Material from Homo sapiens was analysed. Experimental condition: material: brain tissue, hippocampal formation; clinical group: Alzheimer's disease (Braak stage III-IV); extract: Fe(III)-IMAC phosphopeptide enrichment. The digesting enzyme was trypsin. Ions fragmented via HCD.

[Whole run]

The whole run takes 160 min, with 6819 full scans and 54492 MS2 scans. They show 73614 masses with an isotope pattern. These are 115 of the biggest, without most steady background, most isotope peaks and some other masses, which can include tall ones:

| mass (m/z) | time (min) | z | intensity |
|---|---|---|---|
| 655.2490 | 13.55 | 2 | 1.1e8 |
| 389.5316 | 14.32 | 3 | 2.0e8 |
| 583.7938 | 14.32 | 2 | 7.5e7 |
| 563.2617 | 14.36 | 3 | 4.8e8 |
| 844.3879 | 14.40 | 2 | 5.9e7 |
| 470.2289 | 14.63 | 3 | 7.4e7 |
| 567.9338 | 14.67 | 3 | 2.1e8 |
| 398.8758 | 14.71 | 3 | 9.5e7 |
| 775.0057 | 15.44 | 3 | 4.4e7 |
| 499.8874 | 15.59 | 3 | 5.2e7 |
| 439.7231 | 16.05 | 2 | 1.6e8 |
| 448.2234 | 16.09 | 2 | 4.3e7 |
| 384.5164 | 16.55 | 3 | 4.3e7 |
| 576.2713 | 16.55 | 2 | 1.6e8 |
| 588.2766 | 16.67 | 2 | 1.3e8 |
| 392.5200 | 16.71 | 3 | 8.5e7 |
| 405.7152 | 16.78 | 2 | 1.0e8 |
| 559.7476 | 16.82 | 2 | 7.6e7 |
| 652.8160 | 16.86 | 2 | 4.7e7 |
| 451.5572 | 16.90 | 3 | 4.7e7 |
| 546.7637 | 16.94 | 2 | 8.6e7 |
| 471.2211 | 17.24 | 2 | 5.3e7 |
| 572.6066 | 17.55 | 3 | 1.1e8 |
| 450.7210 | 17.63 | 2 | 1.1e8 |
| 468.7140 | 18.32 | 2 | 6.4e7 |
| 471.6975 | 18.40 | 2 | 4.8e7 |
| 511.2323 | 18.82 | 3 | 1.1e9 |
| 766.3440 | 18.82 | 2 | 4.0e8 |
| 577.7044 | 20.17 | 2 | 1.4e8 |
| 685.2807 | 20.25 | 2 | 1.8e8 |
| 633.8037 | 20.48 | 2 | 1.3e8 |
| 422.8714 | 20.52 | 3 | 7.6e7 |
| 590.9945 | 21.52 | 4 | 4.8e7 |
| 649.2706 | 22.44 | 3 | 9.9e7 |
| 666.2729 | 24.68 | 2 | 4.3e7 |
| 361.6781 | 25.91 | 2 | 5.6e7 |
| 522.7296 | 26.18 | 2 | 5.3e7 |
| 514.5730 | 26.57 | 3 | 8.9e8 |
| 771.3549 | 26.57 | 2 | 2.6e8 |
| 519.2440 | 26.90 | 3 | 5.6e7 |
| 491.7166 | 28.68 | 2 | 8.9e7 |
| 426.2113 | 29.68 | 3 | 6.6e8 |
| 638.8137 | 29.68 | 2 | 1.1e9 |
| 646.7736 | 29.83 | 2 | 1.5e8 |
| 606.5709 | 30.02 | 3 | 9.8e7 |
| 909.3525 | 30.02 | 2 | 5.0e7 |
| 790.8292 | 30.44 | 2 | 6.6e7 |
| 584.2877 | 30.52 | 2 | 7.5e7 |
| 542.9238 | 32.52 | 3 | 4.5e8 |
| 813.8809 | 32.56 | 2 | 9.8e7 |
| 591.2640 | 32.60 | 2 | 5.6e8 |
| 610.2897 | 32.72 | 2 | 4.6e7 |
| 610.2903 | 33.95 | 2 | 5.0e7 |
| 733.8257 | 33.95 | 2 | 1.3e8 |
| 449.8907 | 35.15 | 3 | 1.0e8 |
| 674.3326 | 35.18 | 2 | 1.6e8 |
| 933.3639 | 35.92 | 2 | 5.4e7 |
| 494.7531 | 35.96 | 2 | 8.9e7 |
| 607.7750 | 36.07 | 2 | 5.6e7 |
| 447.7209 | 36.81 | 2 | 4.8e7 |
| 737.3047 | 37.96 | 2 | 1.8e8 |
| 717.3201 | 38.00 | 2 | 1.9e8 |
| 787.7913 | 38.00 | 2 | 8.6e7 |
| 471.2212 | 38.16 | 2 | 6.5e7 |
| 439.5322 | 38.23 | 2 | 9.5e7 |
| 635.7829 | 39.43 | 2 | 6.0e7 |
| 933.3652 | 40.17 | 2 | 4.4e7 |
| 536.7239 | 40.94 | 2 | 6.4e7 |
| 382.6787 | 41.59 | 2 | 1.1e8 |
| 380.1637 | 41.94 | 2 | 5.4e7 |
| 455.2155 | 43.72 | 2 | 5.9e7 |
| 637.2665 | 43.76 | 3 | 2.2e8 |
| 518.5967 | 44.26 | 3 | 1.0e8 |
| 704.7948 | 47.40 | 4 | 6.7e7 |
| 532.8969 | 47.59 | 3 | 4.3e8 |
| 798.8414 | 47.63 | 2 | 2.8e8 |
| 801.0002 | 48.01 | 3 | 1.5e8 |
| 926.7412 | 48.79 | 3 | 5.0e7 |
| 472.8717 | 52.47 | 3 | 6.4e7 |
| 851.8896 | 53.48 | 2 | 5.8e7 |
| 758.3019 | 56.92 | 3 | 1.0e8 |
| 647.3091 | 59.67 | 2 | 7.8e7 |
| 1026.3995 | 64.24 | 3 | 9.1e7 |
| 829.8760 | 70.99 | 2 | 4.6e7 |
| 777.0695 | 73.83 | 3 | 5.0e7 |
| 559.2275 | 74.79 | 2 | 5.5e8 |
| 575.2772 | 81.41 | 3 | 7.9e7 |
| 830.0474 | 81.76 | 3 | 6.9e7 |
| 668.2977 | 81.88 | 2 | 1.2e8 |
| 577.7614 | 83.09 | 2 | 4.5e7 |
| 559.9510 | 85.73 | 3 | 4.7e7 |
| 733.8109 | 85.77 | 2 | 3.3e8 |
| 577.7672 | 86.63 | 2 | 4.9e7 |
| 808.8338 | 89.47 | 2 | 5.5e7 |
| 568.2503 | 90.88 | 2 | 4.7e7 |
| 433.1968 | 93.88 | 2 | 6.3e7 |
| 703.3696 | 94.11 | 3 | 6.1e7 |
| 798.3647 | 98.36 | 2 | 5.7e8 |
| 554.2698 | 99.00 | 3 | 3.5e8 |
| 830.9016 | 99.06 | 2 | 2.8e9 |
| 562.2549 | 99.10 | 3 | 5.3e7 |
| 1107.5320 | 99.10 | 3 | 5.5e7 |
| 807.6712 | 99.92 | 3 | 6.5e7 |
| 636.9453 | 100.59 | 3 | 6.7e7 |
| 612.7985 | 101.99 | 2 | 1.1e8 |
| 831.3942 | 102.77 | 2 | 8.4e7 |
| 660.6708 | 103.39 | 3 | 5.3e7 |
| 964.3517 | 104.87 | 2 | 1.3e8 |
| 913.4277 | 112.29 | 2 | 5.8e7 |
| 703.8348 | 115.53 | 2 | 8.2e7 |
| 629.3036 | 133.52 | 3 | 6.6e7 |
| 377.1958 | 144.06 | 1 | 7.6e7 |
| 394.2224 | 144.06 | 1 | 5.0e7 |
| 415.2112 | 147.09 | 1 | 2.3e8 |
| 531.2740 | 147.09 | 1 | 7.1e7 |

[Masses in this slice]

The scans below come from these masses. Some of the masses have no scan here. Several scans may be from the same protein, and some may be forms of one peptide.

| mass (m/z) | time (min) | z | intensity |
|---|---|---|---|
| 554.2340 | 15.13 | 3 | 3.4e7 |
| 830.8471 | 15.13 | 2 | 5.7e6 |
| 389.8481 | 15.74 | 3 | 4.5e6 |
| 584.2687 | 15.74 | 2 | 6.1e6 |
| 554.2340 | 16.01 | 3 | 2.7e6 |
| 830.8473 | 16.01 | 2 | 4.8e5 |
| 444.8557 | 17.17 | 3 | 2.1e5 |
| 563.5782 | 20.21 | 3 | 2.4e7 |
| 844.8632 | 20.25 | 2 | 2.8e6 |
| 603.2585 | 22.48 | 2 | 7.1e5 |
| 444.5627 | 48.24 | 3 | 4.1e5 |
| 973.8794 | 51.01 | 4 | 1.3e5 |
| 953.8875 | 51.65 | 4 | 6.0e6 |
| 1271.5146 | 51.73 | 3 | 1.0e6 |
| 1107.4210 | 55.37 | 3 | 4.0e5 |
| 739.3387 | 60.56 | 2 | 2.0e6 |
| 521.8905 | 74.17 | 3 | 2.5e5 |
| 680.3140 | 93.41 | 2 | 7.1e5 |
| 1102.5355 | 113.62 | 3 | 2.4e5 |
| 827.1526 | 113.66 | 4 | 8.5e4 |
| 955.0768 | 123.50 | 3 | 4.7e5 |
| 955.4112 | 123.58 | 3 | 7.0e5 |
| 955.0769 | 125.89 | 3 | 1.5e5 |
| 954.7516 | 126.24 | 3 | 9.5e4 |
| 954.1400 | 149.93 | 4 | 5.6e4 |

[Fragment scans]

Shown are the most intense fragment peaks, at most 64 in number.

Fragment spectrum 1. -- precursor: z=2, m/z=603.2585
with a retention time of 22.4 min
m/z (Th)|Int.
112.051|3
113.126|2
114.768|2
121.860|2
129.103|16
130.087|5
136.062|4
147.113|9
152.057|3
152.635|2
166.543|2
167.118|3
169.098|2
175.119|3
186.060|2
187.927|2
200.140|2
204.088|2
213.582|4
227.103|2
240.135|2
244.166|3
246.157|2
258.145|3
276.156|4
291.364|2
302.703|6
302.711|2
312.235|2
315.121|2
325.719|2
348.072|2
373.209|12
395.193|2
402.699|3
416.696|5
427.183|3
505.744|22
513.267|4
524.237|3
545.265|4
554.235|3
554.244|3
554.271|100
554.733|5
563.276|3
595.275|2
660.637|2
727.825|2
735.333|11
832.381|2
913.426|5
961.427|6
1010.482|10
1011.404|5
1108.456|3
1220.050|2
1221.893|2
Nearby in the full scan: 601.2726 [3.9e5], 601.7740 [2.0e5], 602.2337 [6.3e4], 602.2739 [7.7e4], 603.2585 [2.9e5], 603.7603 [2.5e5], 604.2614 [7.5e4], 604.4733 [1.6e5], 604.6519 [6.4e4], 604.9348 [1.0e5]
Top candidate: PPAEEAAS(+79.97)PEK, probability 0.99
From: Neurofilament heavy polypeptide (NEFH, P12036)
What each peak is:
ion	m/z
y1-H2O	129.103
y1-NH3	130.087
y1	147.113
a2	167.118
internal PA	169.098
internal PE	227.103
y2-H2O	258.145
y2	276.156
y3	373.209
b4	395.193
internal PAEE	427.183
y10-H3PO4^2	505.744
y5-H3PO4	513.267
b5	524.237
precursor-H3PO4^2	554.271
y10^2	554.733
b6	595.275
b8-H3PO4	735.333
b9-H3PO4	832.381
y9-H3PO4	913.426
b10-H3PO4	961.427
y10-H3PO4	1010.482
y9	1011.404
y10	1108.456

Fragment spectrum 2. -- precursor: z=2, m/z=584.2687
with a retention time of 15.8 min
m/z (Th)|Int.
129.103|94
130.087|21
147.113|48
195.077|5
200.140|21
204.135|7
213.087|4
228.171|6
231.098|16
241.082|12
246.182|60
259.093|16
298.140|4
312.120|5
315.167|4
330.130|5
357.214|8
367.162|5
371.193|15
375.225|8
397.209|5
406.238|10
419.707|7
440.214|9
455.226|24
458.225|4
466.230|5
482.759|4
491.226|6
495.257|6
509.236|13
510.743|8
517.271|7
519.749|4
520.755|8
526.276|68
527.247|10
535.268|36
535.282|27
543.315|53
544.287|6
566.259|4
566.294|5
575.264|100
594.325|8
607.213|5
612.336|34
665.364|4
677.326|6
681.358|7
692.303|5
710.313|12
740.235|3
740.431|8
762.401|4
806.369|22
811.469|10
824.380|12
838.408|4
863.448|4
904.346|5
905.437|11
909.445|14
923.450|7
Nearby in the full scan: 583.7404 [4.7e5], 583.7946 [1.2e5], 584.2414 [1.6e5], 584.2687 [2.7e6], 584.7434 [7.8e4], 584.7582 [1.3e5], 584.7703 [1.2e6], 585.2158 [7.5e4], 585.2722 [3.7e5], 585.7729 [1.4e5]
Top candidate: EEAKS(+79.97)PAEVK, probability 0.99
From: Neurofilament heavy polypeptide (NEFH, P12036)
What each peak is:
ion	m/z
y1-H2O	129.103
y1-NH3	130.087
y1	147.113
internal AK	200.140
y2-H2O	228.171
a2	231.098
b2-H2O	241.082
y2	246.182
b2	259.093
internal PAE	298.140
b3-H2O	312.120
b3	330.130
y3-H2O	357.214
y3	375.225
internal PAEV	397.209
y8-H3PO4^2	406.238
y7^2	419.707
b4-H2O	440.214
y8^2	455.226
b4	458.225
y9-H2O^2	510.743
y9^2	519.749
b5-H3PO4	527.247
precursor-H3PO4^2	535.282
y5	543.315
precursor-H2O^2	575.264
b5-H2O	607.213
y6-H3PO4	612.336
y6-H2O	692.303
y6	710.313
y7-H3PO4	740.431
y8-H3PO4	811.469
b8-H3PO4	824.380
y7	838.408
b8-H2O	904.346
y8	909.445
b9-H3PO4	923.450

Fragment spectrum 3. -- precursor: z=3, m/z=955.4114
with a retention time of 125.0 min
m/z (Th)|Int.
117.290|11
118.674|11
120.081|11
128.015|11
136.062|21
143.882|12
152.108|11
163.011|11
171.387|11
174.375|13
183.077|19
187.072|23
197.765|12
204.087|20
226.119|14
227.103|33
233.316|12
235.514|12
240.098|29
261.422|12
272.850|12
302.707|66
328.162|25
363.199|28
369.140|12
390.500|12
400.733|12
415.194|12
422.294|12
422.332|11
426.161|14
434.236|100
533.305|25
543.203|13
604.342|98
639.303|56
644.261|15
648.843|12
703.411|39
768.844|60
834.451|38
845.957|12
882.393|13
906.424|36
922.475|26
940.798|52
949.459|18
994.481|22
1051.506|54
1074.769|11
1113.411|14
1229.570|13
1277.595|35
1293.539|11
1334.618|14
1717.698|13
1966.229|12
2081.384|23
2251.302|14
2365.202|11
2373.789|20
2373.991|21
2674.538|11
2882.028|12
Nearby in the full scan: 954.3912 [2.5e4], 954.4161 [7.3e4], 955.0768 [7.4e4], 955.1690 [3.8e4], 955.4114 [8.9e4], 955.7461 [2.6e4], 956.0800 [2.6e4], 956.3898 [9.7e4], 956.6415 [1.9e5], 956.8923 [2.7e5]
Top candidate: GAGAASS(+79.97)TDSLDTLSN(+0.98)GPEGC(+57.02)MVAVATSR with an M+1 precursor, probability 0.85
From: Neurofilament heavy polypeptide (NEFH, P12036)
What each peak is:
ion	m/z
internal EG	187.072
internal PE	227.103
b5	328.162
y3	363.199
b6	415.194
y4	434.236
y5	533.305
y6	604.342
y12^2	639.303
y7	703.411
y15^2	768.844
y8	834.451
y9	994.481
y10	1051.506
b12	1113.411
b14-H3PO4	1229.570
y12	1277.595
y13	1334.618

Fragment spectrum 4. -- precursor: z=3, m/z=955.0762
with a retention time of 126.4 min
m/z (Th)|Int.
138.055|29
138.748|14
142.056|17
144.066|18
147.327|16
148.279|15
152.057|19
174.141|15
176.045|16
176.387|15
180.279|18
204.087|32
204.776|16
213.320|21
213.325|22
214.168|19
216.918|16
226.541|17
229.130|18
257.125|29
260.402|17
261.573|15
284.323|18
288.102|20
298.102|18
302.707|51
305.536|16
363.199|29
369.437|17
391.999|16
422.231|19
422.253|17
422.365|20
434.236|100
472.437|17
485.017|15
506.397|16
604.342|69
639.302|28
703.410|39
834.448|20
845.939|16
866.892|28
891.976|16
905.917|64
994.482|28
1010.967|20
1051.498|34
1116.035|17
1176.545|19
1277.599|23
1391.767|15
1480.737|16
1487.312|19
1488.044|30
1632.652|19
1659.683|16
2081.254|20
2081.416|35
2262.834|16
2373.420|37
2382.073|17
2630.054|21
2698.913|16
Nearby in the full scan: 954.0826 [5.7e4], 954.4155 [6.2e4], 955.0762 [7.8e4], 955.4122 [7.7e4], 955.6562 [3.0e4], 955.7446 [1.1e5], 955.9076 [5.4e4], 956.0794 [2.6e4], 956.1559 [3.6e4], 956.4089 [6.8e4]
Top candidate: GAGAAS(+79.97)STDSLDTLSN(+0.98)GPEGC(+57.02)MVAVATSR, probability 0.85
From: Neurofilament heavy polypeptide (NEFH, P12036)
What each peak is:
ion	m/z
a4	229.130
b4	257.125
y3	363.199
y4	434.236
y6	604.342
y12^2	639.302
y7	703.410
y8	834.448
y9	994.482
y10	1051.498
y12	1277.599

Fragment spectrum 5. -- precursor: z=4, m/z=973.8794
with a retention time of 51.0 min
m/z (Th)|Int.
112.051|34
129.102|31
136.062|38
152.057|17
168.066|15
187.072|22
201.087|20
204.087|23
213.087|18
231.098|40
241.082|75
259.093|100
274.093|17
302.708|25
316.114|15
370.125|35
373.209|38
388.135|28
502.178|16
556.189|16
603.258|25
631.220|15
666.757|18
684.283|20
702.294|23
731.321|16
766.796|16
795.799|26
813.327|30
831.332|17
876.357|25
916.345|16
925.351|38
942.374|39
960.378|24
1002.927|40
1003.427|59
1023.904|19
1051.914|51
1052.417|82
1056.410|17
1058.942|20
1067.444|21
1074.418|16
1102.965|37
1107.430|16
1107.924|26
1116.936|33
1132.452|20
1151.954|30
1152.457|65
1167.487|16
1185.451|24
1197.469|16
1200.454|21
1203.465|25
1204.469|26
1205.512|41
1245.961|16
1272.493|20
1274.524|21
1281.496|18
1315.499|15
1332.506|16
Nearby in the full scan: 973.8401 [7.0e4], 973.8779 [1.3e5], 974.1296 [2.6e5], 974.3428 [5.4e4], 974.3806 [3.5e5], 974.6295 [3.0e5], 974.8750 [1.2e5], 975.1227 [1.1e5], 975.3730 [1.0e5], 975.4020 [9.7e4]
Top candidate: EEEGKEEEGGEEEEAEGGEEETKS(+79.97)PPAEEAAS(+79.97)PEK, probability 0.85
From: Neurofilament heavy polypeptide (NEFH, P12036)
What each peak is:
ion	m/z
y1-H2O	129.102
internal EG	187.072
internal EA	201.087
a2	231.098
b2-H2O	241.082
b2	259.093
internal EEG	316.114
b3-H2O	370.125
y3	373.209
b3	388.135
y11^2	603.258
b12^2	666.757
b6-H2O	684.283
b6	702.294
b14^2	795.799
b7-H2O	813.327
b7	831.332
b8-H2O	942.374
b8	960.378
y19-H3PO4^2	1002.927
y19-H3PO4^2+i	1003.427
y19^2	1051.914
y19^2+i	1052.417
b10-H2O	1056.410
y20-H3PO4^2	1067.444
b10	1074.418
y21-H3PO4^2	1102.965
y20-NH3^2	1107.924
y21^2	1151.954
y21^2+i	1152.457
y22-H3PO4^2	1167.487
b11-H2O	1185.451
b11	1203.465
b11+i	1204.469
y11	1205.512
y23-NH3^2	1272.493
y12-H3PO4	1274.524
b12	1332.506

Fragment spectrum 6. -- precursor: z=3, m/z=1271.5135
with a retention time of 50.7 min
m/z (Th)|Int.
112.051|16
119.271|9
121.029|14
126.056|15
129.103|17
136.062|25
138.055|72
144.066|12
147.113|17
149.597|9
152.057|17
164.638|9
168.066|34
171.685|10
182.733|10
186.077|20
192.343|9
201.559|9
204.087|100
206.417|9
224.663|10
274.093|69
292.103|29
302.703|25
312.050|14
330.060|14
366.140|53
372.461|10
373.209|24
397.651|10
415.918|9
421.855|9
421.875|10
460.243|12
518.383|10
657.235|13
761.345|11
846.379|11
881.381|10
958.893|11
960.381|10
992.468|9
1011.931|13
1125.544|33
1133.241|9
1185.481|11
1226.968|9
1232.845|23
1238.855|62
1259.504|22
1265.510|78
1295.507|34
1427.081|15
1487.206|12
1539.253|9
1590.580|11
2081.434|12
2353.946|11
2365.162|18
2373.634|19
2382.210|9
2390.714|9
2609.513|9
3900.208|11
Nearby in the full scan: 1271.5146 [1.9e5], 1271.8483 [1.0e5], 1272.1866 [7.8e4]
Relative to scan 5, this peptide measures about 79.97 Da lighter. Recurring here: that scan's b8 and y3. Shifted by that mass, divided by the ion's charge: scan 5's y11 to 1125.544, y19^2 to 1011.931.
Top candidate: EEEGKEEEGGEEEEAEGGEEETKS(+79.97)PPAEEAASPEK, probability 0.55 or EEEGKEEEGGEEEEAEGGEEET(+79.97)KSPPAEEAASPEK, probability 0.05
The peaks do not settle the modification site.
From: Neurofilament heavy polypeptide (NEFH, P12036), if the peptide is right
What each peak is under the best match:
ion	m/z
y1-H2O	129.103
y1	147.113
y3	373.209
y4	460.243
y14^2	761.345
y16-H2O^2	881.381
b8	960.381
y19^2	1011.931
y11	1125.544
y33^3	1185.481
precursor-H3PO4^3	1238.855
precursor-H2O^3	1265.510
b24-H3PO4^2	1295.507
y27^2	1427.081

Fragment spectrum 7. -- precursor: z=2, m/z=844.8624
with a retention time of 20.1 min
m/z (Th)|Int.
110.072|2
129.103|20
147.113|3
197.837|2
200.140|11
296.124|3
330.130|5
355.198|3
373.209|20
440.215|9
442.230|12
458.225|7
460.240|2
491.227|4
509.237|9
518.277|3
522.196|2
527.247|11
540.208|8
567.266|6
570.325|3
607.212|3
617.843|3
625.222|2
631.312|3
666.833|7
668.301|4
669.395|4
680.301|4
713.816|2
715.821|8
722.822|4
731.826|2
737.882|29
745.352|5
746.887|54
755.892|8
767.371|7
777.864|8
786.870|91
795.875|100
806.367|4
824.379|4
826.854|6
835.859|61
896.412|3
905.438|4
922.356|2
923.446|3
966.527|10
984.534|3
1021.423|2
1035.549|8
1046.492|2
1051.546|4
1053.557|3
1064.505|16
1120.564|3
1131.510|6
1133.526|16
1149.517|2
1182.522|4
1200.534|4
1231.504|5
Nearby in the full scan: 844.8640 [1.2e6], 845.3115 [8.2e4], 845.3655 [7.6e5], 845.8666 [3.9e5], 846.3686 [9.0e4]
Relative to scan 2, this peptide measures about 521.19 Da heavier. The peaks in common include that scan's b3, b4 and y1. Moved by the same mass, divided by the ion's charge: that scan's y2 to 767.371 (y6 here), y3 to 896.412 (y7 here), y5 to 1064.505 (y9 here), y6 to 1231.504 (y10 here), y7^2 to 680.301 (y11^2 here).
Top candidate: EEAKS(+79.97)PAEVKS(+79.97)PEK, probability 0.99
From: Neurofilament heavy polypeptide (NEFH, P12036)
What each peak is:
ion	m/z
y1-H2O	129.103
y1	147.113
internal AK	200.140
b3	330.130
y3-H2O	355.198
y3	373.209
b4-H2O	440.215
y4-H3PO4	442.230
b4	458.225
y4-H2O	522.196
b5-H3PO4	527.247
y4	540.208
y10-H3PO4^2	567.266
y5-H3PO4	570.325
b5-H2O	607.212
b5	625.222
y11-H3PO4^2	631.312
y12-H3PO4^2	666.833
y5	668.301
y6-H3PO4	669.395
y11^2	680.301
y12^2	715.821
b13-H3PO4^2	722.822
y6	767.371
precursor-H3PO4^2	795.875
b8-H3PO4	824.379
precursor-H2O^2	835.859
y7	896.412
b8	922.356
b9-H3PO4	923.446
y9-H3PO4	966.527
b9	1021.423
y9-H2O	1046.492
b10-H3PO4	1051.546
y9	1064.505
b10-H2O	1131.510
y10-H3PO4	1133.526
b10	1149.517
y10	1231.504

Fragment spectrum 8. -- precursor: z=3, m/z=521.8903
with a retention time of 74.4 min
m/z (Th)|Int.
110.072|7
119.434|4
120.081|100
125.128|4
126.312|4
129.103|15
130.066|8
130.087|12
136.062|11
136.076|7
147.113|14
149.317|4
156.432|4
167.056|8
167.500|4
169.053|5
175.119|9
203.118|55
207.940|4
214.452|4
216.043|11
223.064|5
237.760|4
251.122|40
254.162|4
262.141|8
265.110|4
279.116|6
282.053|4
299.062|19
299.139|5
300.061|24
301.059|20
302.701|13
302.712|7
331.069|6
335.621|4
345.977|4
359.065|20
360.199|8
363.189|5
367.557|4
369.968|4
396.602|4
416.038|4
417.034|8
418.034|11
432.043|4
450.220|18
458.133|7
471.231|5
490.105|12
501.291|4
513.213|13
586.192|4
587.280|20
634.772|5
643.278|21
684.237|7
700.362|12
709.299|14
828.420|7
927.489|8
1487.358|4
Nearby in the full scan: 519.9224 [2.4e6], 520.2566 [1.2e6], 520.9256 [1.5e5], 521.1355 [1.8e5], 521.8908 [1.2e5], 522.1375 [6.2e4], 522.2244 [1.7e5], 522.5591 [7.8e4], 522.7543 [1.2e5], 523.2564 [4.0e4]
Top candidate: FMDY(+79.97)VQLHSTDK, probability 0.99
From: SH3 and multiple ankyrin repeat domains protein 3 (SHANK3, Q9BYB0)
What each peak is:
ion	m/z
imm H	110.072
imm F	120.081
y1-H2O	129.103
y1-NH3	130.087
imm Y	136.076
y1	147.113
imm Y(ph)	216.043
a2	251.122
y2	262.141
b2	279.116
internal DY(+79.97)-CO	331.069
internal DY(+79.97)	359.065
y3	363.189
y4	450.220
internal DY(+79.97)V	458.133
internal MDY(+79.97)	490.105
internal DY(+79.97)VQ	586.192
y5	587.280
y10-NH3^2	634.772
y10^2	643.278
y6	700.362
y7	828.420
y8	927.489

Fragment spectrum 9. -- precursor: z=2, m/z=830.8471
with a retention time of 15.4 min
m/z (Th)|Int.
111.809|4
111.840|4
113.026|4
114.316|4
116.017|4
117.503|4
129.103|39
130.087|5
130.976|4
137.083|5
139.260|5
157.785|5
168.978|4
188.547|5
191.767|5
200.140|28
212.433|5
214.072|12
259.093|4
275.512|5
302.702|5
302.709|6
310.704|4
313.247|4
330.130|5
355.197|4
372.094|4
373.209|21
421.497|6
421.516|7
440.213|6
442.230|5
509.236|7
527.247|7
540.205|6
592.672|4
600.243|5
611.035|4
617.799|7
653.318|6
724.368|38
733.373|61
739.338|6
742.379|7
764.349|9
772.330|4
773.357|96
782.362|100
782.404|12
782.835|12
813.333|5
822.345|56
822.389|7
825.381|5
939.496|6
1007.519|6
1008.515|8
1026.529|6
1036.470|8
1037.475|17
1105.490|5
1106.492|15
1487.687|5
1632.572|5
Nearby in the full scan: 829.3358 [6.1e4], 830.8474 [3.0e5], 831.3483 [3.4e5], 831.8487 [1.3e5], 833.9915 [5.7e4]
Top candidate: EEAKS(+79.97)PAEAKS(+79.97)PEK, probability 0.99
From: Neurofilament heavy polypeptide (NEFH, P12036)
What each peak is:
ion	m/z
y1-H2O	129.103
y1-NH3	130.087
b2	259.093
b3	330.130
y3-H2O	355.197
y3	373.209
b4-H2O	440.213
y4-H3PO4	442.230
b5-H3PO4	527.247
y4	540.205
y6	739.338
y9	1036.470
y10-H3PO4	1105.490

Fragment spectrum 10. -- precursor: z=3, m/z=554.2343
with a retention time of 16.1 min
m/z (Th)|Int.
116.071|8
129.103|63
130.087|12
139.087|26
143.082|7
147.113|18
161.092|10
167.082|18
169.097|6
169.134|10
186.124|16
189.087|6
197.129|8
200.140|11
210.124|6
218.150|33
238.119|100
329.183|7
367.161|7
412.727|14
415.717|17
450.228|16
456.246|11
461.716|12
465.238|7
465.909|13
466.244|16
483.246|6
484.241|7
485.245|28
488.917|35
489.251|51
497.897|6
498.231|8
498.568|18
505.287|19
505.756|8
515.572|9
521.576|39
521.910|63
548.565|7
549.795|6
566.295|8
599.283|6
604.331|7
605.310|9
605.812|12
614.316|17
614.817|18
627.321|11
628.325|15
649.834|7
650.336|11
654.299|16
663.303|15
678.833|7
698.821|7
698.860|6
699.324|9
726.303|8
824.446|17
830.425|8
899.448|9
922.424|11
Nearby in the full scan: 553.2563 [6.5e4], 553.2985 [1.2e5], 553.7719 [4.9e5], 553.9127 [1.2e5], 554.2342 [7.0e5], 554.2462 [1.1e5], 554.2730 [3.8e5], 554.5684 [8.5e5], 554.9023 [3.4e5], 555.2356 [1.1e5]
Top candidate: S(+79.97)PAEAKS(+79.97)PEKEEAK, probability 0.99
From: Neurofilament heavy polypeptide (NEFH, P12036)
What each peak is:
ion	m/z
y1-H2O	129.103
y1-NH3	130.087
y1	147.113
b2-H3PO4	167.082
y2-H2O	200.140
y2	218.150
b3-H3PO4	238.119
y3-H2O	329.183
b4-H3PO4	367.161
y7^2	415.717
y8-H3PO4^2	450.228
internal PEKE	484.241
y13^3	498.568
precursor-H3PO4^3	521.576
precursor-H3PO4^3+i	521.910
y10-H3PO4^2	549.795
b6-H3PO4	566.295
y5	604.331
y11-H3PO4^2	614.316
y11-H3PO4^2+i	614.817
y12-H3PO4^2	649.834
y12-H3PO4^2+i	650.336
y11-H2O^2	654.299
y11^2	663.303
y12^2	698.821
y12^2+i	699.324
y7	830.425
y8-H3PO4	899.448

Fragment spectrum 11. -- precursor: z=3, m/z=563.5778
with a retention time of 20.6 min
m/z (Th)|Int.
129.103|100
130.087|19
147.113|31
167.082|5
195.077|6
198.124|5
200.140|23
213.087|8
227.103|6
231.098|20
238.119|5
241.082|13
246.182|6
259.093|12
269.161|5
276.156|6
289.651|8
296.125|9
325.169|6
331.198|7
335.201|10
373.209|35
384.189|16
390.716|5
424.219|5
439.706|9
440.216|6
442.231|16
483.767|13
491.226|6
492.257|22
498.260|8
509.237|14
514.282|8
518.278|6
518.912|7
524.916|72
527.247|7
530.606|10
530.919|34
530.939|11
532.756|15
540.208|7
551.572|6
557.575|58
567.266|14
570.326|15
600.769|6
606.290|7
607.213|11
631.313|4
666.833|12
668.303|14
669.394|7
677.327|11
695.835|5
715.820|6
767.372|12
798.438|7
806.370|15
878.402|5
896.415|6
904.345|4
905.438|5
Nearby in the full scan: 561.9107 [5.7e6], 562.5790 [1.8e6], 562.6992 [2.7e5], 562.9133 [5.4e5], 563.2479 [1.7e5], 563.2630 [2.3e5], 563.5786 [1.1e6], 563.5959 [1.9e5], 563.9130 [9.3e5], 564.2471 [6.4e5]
Same neutral mass as scan 7, in a different charge state. Recurring here: that scan's y1, y3, y4, y5, y6, y7 and y12^2.
Top candidate: EEAKS(+79.97)PAEVKS(+79.97)PEK, probability 0.99
From: Neurofilament heavy polypeptide (NEFH, P12036)
What each peak is:
ion	m/z
y1-H2O	129.103
y1-NH3	130.087
y1	147.113
internal AK	200.140
internal PE	227.103
a2	231.098
b2-H2O	241.082
b2	259.093
y2	276.156
y6-H3PO4^2	335.201
y3	373.209
y6^2	384.189
y7-H2O^2	439.706
b4-H2O	440.216
y4-H3PO4	442.231
y9-H3PO4^2	483.767
b5-H3PO4	527.247
precursor-H3PO4^3	530.919
y9^2	532.756
y4	540.208
precursor-H2O^3	557.575
y10-H3PO4^2	567.266
y5-H3PO4	570.326
b5-H2O	607.213
y11-H3PO4^2	631.313
y12-H3PO4^2	666.833
y5	668.303
y6-H3PO4	669.394
y12^2	715.820
y6	767.372
y7-H3PO4	798.438
y7-H2O	878.402
y7	896.415
b8-H2O	904.345

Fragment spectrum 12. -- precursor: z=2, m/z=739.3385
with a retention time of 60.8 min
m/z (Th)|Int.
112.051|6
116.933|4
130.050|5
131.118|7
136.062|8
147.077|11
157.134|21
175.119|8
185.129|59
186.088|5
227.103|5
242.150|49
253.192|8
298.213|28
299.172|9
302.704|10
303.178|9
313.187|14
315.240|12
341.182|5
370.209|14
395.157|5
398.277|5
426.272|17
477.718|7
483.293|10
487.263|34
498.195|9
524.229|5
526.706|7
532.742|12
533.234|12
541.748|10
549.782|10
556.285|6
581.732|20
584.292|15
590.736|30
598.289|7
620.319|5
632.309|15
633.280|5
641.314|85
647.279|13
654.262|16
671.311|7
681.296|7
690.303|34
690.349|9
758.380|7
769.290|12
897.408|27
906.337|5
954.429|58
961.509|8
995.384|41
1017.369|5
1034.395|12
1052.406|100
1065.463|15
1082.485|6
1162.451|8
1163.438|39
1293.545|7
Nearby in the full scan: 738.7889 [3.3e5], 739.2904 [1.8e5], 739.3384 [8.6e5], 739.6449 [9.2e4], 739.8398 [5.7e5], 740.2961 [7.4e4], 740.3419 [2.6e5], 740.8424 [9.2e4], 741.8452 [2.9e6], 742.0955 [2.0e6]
Top candidate: LAIQGPEDS(+79.97)PSRQ, probability 0.98
From: Myeloid leukemia factor 2 (MLF2, Q15773)
What each peak is:
ion	m/z
y1-NH3	130.050
y1	147.077
a2	157.134
b2	185.129
internal QG	186.088
internal PE	227.103
internal IQ	242.150
b3	298.213
internal IQG	299.172
y2	303.178
internal AIQ	313.187
internal AIQG	370.209
a4	398.277
b4	426.272
y9-H3PO4^2	477.718
b5	483.293
y4	487.263
y8^2	498.195
y9^2	526.706
y10-H3PO4^2	541.748
y5-H3PO4	556.285
y10-H2O^2	581.732
y10^2	590.736
y11-H3PO4^2	598.289
y11^2	647.279
y5	654.262
y6-H3PO4	671.311
precursor-H3PO4^2	690.349
y6	769.290
y8-H3PO4	897.408
y9-H3PO4	954.429
y8	995.384
y9-H2O	1034.395
y9	1052.406
y10-H3PO4	1082.485
y10-H2O	1162.451
y10-NH3	1163.438
y11	1293.545

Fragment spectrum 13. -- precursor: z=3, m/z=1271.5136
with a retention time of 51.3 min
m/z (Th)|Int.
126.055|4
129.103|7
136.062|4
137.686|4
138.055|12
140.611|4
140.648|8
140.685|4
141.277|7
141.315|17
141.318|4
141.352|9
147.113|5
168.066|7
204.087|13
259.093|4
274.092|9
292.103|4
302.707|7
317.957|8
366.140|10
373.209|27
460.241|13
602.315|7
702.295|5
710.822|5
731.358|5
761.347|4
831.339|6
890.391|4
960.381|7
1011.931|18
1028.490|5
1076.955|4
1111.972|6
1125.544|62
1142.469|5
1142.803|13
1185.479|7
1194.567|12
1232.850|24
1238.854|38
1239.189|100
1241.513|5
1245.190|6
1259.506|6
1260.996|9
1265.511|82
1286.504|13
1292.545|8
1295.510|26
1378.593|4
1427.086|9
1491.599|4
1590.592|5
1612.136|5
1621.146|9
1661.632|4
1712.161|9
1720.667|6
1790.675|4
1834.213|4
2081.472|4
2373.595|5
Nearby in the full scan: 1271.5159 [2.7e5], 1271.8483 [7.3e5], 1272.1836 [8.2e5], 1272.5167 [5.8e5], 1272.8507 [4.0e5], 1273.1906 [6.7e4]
Compared with scan 5, this peptide measures about 79.97 Da lighter. Shared peaks include that scan's b2, b6, b7, b8 and y3. Moved by the same mass, divided by the ion's charge: that scan's y11 to 1125.544, y19^2 to 1011.931, y21^2 to 1111.972.
Top candidate: EEEGKEEEGGEEEEAEGGEEETKS(+79.97)PPAEEAASPEK, probability 0.99
From: Neurofilament heavy polypeptide (NEFH, P12036)
What each peak is:
ion	m/z
y1-H2O	129.103
y1	147.113
b2	259.093
y3	373.209
y4	460.241
y6	602.315
b6	702.295
y13^2	710.822
y7	731.358
y14^2	761.347
b7	831.339
y16^2	890.391
b8	960.381
y19^2	1011.931
y10	1028.490
y21^2	1111.972
y11	1125.544
y32^3	1142.469
y32^3+i	1142.803
y33^3	1185.479
y12-H3PO4	1194.567
precursor-H3PO4^3	1238.854
precursor-H3PO4^3+i	1239.189
b23^2	1260.996
precursor-H2O^3	1265.511
y12	1292.545
b24-H3PO4^2	1295.510
y27^2	1427.086
y28^2	1491.599
b14	1590.592
y30-NH3^2	1612.136
b15	1661.632
b32-NH3^2	1712.161
b32^2	1720.667
b16	1790.675

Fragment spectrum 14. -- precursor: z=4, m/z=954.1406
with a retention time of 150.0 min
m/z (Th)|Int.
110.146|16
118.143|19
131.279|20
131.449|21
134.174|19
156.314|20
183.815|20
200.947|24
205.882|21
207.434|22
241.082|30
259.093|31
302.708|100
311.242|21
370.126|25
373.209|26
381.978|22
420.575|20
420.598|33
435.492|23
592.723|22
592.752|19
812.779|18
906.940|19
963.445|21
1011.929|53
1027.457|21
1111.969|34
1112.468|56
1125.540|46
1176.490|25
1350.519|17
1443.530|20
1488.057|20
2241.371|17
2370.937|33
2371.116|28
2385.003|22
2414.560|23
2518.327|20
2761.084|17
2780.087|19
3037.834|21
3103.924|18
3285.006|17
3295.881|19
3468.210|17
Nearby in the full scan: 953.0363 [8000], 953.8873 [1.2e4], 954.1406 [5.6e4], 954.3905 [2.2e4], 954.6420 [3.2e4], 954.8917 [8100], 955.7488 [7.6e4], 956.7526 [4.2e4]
Top candidate: EEEGKEEEGGEEEEAEGGEEETKS(+79.97)PPAEEAASPEK with an M+1 precursor, probability 0.50 or EEEGKEEEGGEEEEAEGGEEET(+79.97)KSPPAEEAASPEK with an M+1 precursor, probability 0.05
The peaks do not settle the modification site.
From: Neurofilament heavy polypeptide (NEFH, P12036), if the peptide is right
What each peak is under the best match:
ion	m/z
b2-H2O	241.082
b2	259.093
b3-H2O	370.126
y3	373.209
y19^2	1011.929
y20-H3PO4^2	1027.457
y21^2	1111.969
y21^2+i	1112.468
y11	1125.540
y22^2	1176.490
b13-H2O	1443.530

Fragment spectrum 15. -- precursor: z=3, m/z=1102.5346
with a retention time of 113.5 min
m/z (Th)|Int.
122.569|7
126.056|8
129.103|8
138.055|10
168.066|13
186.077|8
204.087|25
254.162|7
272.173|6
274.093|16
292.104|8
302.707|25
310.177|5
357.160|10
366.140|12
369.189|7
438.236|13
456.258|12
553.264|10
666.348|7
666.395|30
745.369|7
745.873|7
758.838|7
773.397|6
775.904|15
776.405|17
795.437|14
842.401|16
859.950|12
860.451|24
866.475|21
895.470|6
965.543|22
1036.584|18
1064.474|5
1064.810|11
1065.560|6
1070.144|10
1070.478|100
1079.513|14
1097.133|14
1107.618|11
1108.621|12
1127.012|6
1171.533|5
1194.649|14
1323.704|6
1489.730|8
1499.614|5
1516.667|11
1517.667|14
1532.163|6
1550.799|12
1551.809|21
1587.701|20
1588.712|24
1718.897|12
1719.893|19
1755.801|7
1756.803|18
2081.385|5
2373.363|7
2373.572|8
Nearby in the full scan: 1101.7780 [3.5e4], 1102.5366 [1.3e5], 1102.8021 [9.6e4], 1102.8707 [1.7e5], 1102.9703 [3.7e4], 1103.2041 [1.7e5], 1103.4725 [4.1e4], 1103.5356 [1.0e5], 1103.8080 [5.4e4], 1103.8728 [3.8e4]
Top candidate: LGGAEEERPGT(+79.97)PELAPAPMQSAAVAEPLPSPR, probability 0.90
From: SH3 and multiple ankyrin repeat domains protein 3 (SHANK3, Q9BYB0)
What each peak is:
ion	m/z
y2-H2O	254.162
y2	272.173
internal PMQ	357.160
y4	456.258
y6	666.395
b15-H3PO4^2	745.369
b15-H3PO4^2+i	745.873
b14^2	758.838
y15^2	775.904
y15^2+i	776.405
y7	795.437
b8	842.401
y17^2	859.950
y17^2+i	860.451
y8	866.475
y18^2	895.470
y9	965.543
y10	1036.584
b11-H3PO4	1079.513
y11	1107.618
y11+i	1108.621
y12	1194.649
b15-H3PO4	1489.730
b14	1516.667
b14+i	1517.667
y15	1550.799
y15+i	1551.809
b15	1587.701
b15+i	1588.712
y17	1718.897
y17+i	1719.893
b17	1755.801

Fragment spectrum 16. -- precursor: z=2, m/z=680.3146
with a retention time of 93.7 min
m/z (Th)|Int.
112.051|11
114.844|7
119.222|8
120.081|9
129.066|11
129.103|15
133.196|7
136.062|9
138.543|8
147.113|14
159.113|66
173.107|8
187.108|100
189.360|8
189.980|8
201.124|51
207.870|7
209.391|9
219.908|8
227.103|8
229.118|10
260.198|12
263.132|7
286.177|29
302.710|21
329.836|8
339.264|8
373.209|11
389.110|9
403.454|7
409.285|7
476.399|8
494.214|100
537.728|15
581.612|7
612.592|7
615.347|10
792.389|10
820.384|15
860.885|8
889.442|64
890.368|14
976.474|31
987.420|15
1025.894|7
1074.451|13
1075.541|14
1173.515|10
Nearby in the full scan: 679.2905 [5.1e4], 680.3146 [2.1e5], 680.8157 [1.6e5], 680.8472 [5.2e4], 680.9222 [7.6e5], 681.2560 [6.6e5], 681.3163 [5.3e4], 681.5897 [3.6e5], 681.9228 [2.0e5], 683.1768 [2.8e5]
Top candidate: SVVSPS(+79.97)SFENVK, probability 0.55 or SVVSPSS(+79.97)FENVK, probability 0.30
The peaks do not settle the modification site.
From: Cell division control protein 42 homolog (CDC42, P60953)
What each peak is under the best match:
ion	m/z
imm F	120.081
y1-H2O	129.103
y1	147.113
a2	159.113
b2	187.108
b3	286.177
b4	373.209
y8^2	494.214
y9^2	537.728
y7-H3PO4	792.389
y8-H3PO4	889.442
y7	890.368
y9-H3PO4	976.474
y8	987.420
y9	1074.451
y10-H3PO4	1075.541
y10	1173.515

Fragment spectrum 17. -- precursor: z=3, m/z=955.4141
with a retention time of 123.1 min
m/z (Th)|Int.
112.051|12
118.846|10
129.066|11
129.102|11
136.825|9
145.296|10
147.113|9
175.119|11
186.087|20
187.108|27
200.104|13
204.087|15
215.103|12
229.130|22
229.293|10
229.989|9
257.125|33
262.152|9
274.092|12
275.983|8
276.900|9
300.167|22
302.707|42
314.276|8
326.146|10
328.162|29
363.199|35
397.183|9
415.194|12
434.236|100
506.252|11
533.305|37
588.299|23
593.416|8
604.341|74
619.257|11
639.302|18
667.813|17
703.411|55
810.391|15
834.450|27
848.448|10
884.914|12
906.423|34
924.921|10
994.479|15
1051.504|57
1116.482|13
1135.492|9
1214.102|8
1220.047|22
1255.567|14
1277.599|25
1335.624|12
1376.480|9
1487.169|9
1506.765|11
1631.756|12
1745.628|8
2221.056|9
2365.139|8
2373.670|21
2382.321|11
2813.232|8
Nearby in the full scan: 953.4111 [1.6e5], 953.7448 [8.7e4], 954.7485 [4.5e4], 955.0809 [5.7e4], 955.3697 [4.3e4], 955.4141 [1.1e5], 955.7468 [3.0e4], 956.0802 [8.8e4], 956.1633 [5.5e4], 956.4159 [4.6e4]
Top candidate: GAGAASSTDS(+79.97)LDTLSN(+0.98)GPEGC(+57.02)MVAVATSR with an M+1 precursor, probability 0.35 or GAGAASSTDS(+79.97)LDTLSNGPEGC(+57.02)MVAVATSR with an M+2 precursor, probability 0.20 or GAGAASS(+79.97)TDSLDTLSNGPEGC(+57.02)MVAVATSR with an M+2 precursor, probability 0.15 or GAGAASST(+79.97)DSLDTLSNGPEGC(+57.02)MVAVATSR with an M+2 precursor, probability 0.10
From: Neurofilament heavy polypeptide (NEFH, P12036), if the peptide is right
What each peak is under the best match:
ion	m/z
b2	129.066
y1	175.119
b3	186.087
internal AGA	200.104
a4	229.130
b4	257.125
y2	262.152
a5	300.167
b5	328.162
y3	363.199
b6-H2O	397.183
b6	415.194
y4	434.236
y5	533.305
y6	604.341
y12^2	639.302
y13^2	667.813
y7	703.411
y8	834.450
y9	994.479
y10	1051.504
b13-H3PO4	1116.482
y12	1277.599
y16-H2O	1631.756

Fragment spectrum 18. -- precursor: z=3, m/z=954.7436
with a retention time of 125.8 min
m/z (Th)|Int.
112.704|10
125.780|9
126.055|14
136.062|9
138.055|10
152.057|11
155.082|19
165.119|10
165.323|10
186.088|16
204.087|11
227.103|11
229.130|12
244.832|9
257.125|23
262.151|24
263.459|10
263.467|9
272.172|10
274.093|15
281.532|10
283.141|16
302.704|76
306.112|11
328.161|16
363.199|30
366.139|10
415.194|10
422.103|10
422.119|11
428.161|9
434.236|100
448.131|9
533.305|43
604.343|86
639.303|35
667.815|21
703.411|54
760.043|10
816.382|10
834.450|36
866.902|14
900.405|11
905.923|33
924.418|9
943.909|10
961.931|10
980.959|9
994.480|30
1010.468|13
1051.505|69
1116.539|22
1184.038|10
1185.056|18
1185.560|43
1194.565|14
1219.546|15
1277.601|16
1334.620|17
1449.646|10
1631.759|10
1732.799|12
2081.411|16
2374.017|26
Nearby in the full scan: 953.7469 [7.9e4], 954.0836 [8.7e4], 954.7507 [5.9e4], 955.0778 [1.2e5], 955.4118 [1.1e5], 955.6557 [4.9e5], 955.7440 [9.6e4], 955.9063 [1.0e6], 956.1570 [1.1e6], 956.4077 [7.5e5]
Top candidate: GAGAASS(+79.97)TDSLDTLSNGPEGC(+57.02)MVAVATSR, probability 0.30 or GAGAASSTDS(+79.97)LDTLSNGPEGC(+57.02)MVAVATSR, probability 0.25 or GAGAASST(+79.97)DSLDTLSNGPEGC(+57.02)MVAVATSR, probability 0.15 or GAGAASSTDSLDT(+79.97)LSNGPEGC(+57.02)MVAVATSR, probability 0.10
The peaks do not settle the modification site.
From: Neurofilament heavy polypeptide (NEFH, P12036), if the peptide is right
What each peak is under the best match:
ion	m/z
internal GP	155.082
b3	186.088
internal PE	227.103
a4	229.130
b4	257.125
y2	262.151
b5	328.161
y3	363.199
b6	415.194
y4	434.236
y5	533.305
y6	604.343
y12^2	639.303
y13^2	667.815
y7	703.411
y16-NH3^2	816.382
y8	834.450
y17-NH3^2	866.902
b11-H3PO4	900.405
y18-NH3^2	924.418
y19-NH3^2	980.959
y9	994.480
y10	1051.505
y12	1277.601
y13	1334.620
y16-NH3	1631.759
y17-NH3	1732.799

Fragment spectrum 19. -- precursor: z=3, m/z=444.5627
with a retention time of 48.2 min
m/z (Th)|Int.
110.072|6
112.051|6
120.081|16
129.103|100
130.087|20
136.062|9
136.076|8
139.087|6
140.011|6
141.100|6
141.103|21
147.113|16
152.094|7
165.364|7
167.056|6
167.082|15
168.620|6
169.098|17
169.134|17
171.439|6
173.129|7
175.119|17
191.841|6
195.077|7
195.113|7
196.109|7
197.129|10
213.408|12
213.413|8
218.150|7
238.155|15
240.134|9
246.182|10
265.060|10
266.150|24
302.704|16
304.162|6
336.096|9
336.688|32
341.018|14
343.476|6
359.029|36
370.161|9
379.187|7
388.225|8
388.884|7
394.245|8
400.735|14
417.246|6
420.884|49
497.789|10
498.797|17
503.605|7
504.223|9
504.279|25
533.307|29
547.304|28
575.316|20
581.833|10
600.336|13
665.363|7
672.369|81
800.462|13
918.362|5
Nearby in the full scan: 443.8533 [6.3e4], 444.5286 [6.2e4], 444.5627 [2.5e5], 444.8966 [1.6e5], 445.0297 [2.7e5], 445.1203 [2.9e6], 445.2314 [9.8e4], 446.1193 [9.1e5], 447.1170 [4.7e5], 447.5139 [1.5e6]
Top candidate: APS(+79.97)PVKPASLER, probability 0.99
From: SH3 and multiple ankyrin repeat domains protein 3 (SHANK3, Q9BYB0)
What each peak is:
ion	m/z
a2	141.103
b2	169.098
y1	175.119
y2	304.162
b3	336.096
y6^2	336.688
b7^2	379.187
y7^2	400.735
y3	417.246
y11^3	420.884
y9^2	498.797
y4	504.279
y10-H3PO4^2	533.307
y5	575.316
y11-H3PO4^2	581.833
y6	672.369
y7	800.462

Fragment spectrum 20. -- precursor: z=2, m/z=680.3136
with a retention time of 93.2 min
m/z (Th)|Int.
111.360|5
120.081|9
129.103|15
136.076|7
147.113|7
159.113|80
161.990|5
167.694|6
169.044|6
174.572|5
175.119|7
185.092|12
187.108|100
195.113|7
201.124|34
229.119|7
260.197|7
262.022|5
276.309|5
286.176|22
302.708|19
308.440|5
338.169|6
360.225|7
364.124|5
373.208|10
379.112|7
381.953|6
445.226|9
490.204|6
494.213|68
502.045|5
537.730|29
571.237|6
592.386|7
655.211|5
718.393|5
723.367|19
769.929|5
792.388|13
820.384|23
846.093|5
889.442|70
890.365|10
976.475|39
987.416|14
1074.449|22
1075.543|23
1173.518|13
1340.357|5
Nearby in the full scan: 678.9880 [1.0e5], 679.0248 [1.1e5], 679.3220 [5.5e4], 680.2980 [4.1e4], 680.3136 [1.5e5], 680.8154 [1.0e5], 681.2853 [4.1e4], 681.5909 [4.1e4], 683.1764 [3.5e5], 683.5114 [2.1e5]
Top candidate: SVVSPS(+79.97)SFENVK, probability 0.95
From: Cell division control protein 42 homolog (CDC42, P60953)
What each peak is:
ion	m/z
imm F	120.081
y1-H2O	129.103
y1	147.113
a2	159.113
internal SP	185.092
b2	187.108
b3	286.176
y3	360.225
b4	373.208
y8-H3PO4^2	445.226
y8^2	494.213
y9^2	537.730
y6	723.367
y7-H3PO4	792.388
y8-H3PO4	889.442
y7	890.365
y9-H3PO4	976.475
y8	987.416
y9	1074.449
y10-H3PO4	1075.543
y10	1173.518

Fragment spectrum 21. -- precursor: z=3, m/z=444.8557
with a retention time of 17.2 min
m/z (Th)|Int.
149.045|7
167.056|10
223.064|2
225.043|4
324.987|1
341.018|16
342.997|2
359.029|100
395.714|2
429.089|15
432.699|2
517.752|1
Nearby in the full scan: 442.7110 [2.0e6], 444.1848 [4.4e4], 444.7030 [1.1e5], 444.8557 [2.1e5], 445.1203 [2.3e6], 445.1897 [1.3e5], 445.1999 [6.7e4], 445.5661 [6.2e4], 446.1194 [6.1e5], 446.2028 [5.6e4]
Top candidate: EAAVS(+79.97)HAGSMHR, probability 0.40 or EAAVSHAGS(+79.97)MHR, probability 0.20
The peaks do not settle the modification site.
From: Nck-associated protein 1 (NCKAP1, Q9Y2A7), if the peptide is right
What each peak is under the best match:
ion	m/z
y8-H3PO4^2	432.699
y10-H3PO4^2	517.752

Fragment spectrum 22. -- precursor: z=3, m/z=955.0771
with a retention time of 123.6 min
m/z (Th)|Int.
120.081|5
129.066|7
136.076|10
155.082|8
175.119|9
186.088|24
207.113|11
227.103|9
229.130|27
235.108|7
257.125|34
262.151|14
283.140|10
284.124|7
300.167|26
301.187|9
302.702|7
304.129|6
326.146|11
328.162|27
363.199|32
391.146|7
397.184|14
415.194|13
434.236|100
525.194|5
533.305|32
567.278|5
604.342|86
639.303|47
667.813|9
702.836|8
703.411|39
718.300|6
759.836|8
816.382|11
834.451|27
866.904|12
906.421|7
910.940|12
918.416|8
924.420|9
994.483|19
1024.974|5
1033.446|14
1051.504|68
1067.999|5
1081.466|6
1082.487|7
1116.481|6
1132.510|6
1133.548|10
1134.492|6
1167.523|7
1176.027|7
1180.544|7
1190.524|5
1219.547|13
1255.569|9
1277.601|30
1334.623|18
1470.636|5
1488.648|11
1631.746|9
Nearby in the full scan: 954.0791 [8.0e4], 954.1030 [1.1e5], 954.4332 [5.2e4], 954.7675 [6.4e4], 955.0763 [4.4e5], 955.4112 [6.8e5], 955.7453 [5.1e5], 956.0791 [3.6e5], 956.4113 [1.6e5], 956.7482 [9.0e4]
Same precursor as scan 4, but 3 min earlier. A modification may sit on another residue here, which would move the fragments between the two sites. Shared peaks include scan 4's y4, y6, y7, y8, y9, y10, y12 and y12^2.
Top candidate: GAGAASSTDSLDTLS(+79.97)N(+0.98)GPEGC(+57.02)MVAVATSR, probability 0.90
From: Neurofilament heavy polypeptide (NEFH, P12036)
What each peak is:
ion	m/z
b2	129.066
internal GP	155.082
y1	175.119
b3	186.088
internal PE	227.103
a4	229.130
b4	257.125
y2	262.151
internal GPE	284.124
a5	300.167
b5	328.162
y3	363.199
internal C(+57.02)MV	391.146
b6-H2O	397.184
b6	415.194
y4	434.236
y5	533.305
y6	604.342
y12^2	639.303
y13^2	667.813
y7	703.411
b9	718.300
y15-H3PO4^2	759.836
y16-H3PO4^2	816.382
y8	834.451
y17-H3PO4^2	866.904
b11	918.416
y18-H3PO4^2	924.420
y9	994.483
b12	1033.446
y10	1051.504
b13-H2O	1116.481
y22-H3PO4^2	1132.510
b13	1134.492
y23-H3PO4^2	1176.027
y11	1180.544
y24-H3PO4^2	1219.547
y12	1277.601
y13	1334.623
b17-H3PO4	1488.648
y16-H3PO4	1631.746

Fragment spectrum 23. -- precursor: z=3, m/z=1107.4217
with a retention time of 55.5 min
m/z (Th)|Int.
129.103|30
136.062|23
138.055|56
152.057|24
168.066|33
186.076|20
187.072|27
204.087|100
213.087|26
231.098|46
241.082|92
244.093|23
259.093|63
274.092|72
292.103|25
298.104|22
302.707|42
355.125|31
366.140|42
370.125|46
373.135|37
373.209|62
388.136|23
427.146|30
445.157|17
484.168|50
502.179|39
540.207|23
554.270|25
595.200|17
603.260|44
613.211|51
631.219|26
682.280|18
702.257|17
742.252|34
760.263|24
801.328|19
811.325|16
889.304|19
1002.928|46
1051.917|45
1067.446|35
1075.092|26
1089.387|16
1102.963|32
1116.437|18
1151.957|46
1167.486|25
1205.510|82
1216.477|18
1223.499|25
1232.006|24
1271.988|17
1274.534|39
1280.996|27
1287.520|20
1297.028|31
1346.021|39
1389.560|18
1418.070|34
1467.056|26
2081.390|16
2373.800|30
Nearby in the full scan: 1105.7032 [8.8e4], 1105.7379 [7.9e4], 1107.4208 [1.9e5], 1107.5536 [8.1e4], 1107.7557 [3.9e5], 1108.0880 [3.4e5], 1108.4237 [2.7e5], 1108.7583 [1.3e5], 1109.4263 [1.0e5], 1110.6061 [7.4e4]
Relative to scan 5, this peptide measures about 572.25 Da lighter. The peaks in common include scan 5's b2, b3, y3, y11, y11^2, y19^2 and y21^2. Moved by the same mass: that scan's b10 to 502.179 (b5 here), b11 to 631.219 (b6 here), b12 to 760.263 (b7 here).
Top candidate: EEEGGEEEEAEGGEEETKS(+79.97)PPAEEAAS(+79.97)PEK, probability 0.95
From: Neurofilament heavy polypeptide (NEFH, P12036)
What each peak is:
ion	m/z
y1-H2O	129.103
internal EG	187.072
a2	231.098
b2-H2O	241.082
internal EGG	244.093
b2	259.093
b3-H2O	370.125
internal EEGG	373.135
y3	373.209
b3	388.136
b4-H2O	427.146
b4	445.157
b5-H2O	484.168
b5	502.179
y4	540.207
y11-H3PO4^2	554.270
y11^2	603.260
b6-H2O	613.211
b6	631.219
y6	682.280
b7-H2O	742.252
b7	760.263
y14^2	801.328
y7	811.325
b8	889.304
y19-H3PO4^2	1002.928
y19^2	1051.917
y20-H3PO4^2	1067.446
b10	1089.387
y21-H3PO4^2	1102.963
y20^2	1116.437
y21^2	1151.957
y22-H3PO4^2	1167.486
y11	1205.510
y22^2	1216.477
y23-H3PO4^2	1232.006
y23-H2O^2	1271.988
y12-H3PO4	1274.534
y23^2	1280.996
y26-H3PO4^2	1389.560
y27-H3PO4^2	1418.070
y27^2	1467.056

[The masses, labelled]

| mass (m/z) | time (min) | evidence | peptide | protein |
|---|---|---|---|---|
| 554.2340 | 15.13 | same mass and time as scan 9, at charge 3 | EEAKS(+79.97)PAEAKS(+79.97)PEK | NEFH |
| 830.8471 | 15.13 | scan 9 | EEAKS(+79.97)PAEAKS(+79.97)PEK | NEFH |
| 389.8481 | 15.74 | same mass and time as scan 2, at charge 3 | EEAKS(+79.97)PAEVK | NEFH |
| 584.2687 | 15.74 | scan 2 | EEAKS(+79.97)PAEVK | NEFH |
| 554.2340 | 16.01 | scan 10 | S(+79.97)PAEAKS(+79.97)PEKEEAK | NEFH |
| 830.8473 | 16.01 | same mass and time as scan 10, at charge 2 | S(+79.97)PAEAKS(+79.97)PEKEEAK | NEFH |
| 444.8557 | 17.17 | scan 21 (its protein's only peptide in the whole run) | EAAVS(+79.97)HAGSMHR (only a guess) | NCKAP1, if the peptide is right (rests on one peptide) |
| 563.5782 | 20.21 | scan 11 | EEAKS(+79.97)PAEVKS(+79.97)PEK | NEFH |
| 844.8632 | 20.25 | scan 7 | EEAKS(+79.97)PAEVKS(+79.97)PEK | NEFH |
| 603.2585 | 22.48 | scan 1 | PPAEEAAS(+79.97)PEK | NEFH |
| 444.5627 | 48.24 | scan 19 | APS(+79.97)PVKPASLER | SHANK3 |
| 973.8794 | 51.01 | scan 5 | EEEGKEEEGGEEEEAEGGEEETKS(+79.97)PPAEEAAS(+79.97)PEK | NEFH |
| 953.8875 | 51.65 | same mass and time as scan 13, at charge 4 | EEEGKEEEGGEEEEAEGGEEETKS(+79.97)PPAEEAASPEK | NEFH |
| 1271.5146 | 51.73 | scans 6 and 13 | EEEGKEEEGGEEEEAEGGEEETKS(+79.97)PPAEEAASPEK | NEFH |
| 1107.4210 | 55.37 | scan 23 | EEEGGEEEEAEGGEEETKS(+79.97)PPAEEAAS(+79.97)PEK | NEFH |
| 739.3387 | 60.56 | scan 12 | LAIQGPEDS(+79.97)PSRQ | MLF2 |
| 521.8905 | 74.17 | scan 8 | FMDY(+79.97)VQLHSTDK | SHANK3 |
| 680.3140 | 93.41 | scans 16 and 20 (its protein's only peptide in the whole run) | SVVSPS(+79.97)SFENVK | CDC42 (rests on one peptide) |
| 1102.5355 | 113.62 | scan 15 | LGGAEEERPGT(+79.97)PELAPAPMQSAAVAEPLPSPR | SHANK3 |
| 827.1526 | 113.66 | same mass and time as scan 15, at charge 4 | LGGAEEERPGT(+79.97)PELAPAPMQSAAVAEPLPSPR | SHANK3 |
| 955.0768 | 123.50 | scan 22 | GAGAASSTDSLDTLS(+79.97)N(+0.98)GPEGC(+57.02)MVAVATSR | NEFH |
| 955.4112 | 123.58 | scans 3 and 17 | GAGAASS(+79.97)TDSLDTLSN(+0.98)GPEGC(+57.02)MVAVATSR with an M+1 precursor | NEFH |
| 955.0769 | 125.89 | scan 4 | GAGAAS(+79.97)STDSLDTLSN(+0.98)GPEGC(+57.02)MVAVATSR | NEFH |
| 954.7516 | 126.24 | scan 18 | GAGAASS(+79.97)TDSLDTLSNGPEGC(+57.02)MVAVATSR (only a guess) | NEFH, if the peptide is right |
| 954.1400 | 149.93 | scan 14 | EEEGKEEEGGEEEEAEGGEEETKS(+79.97)PPAEEAASPEK with an M+1 precursor (uncertain) | NEFH, if the peptide is right |

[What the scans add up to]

- Scans 1, 2, 3, 4, 5, 7, 9, 10, 11, 13, 22 and 23: 8 peptides of Neurofilament heavy polypeptide (NEFH, P12036). These scans cover residues 67-95, 480-514 and 522-549 of its 1020 residues. Scans 6, 14, 17 and 18 may belong here too.
- Scans 8, 15 and 19: 3 peptides of SH3 and multiple ankyrin repeat domains protein 3 (SHANK3, Q9BYB0). These scans cover residues 194-205, 1299-1330 and 1650-1661 of its 1806 residues.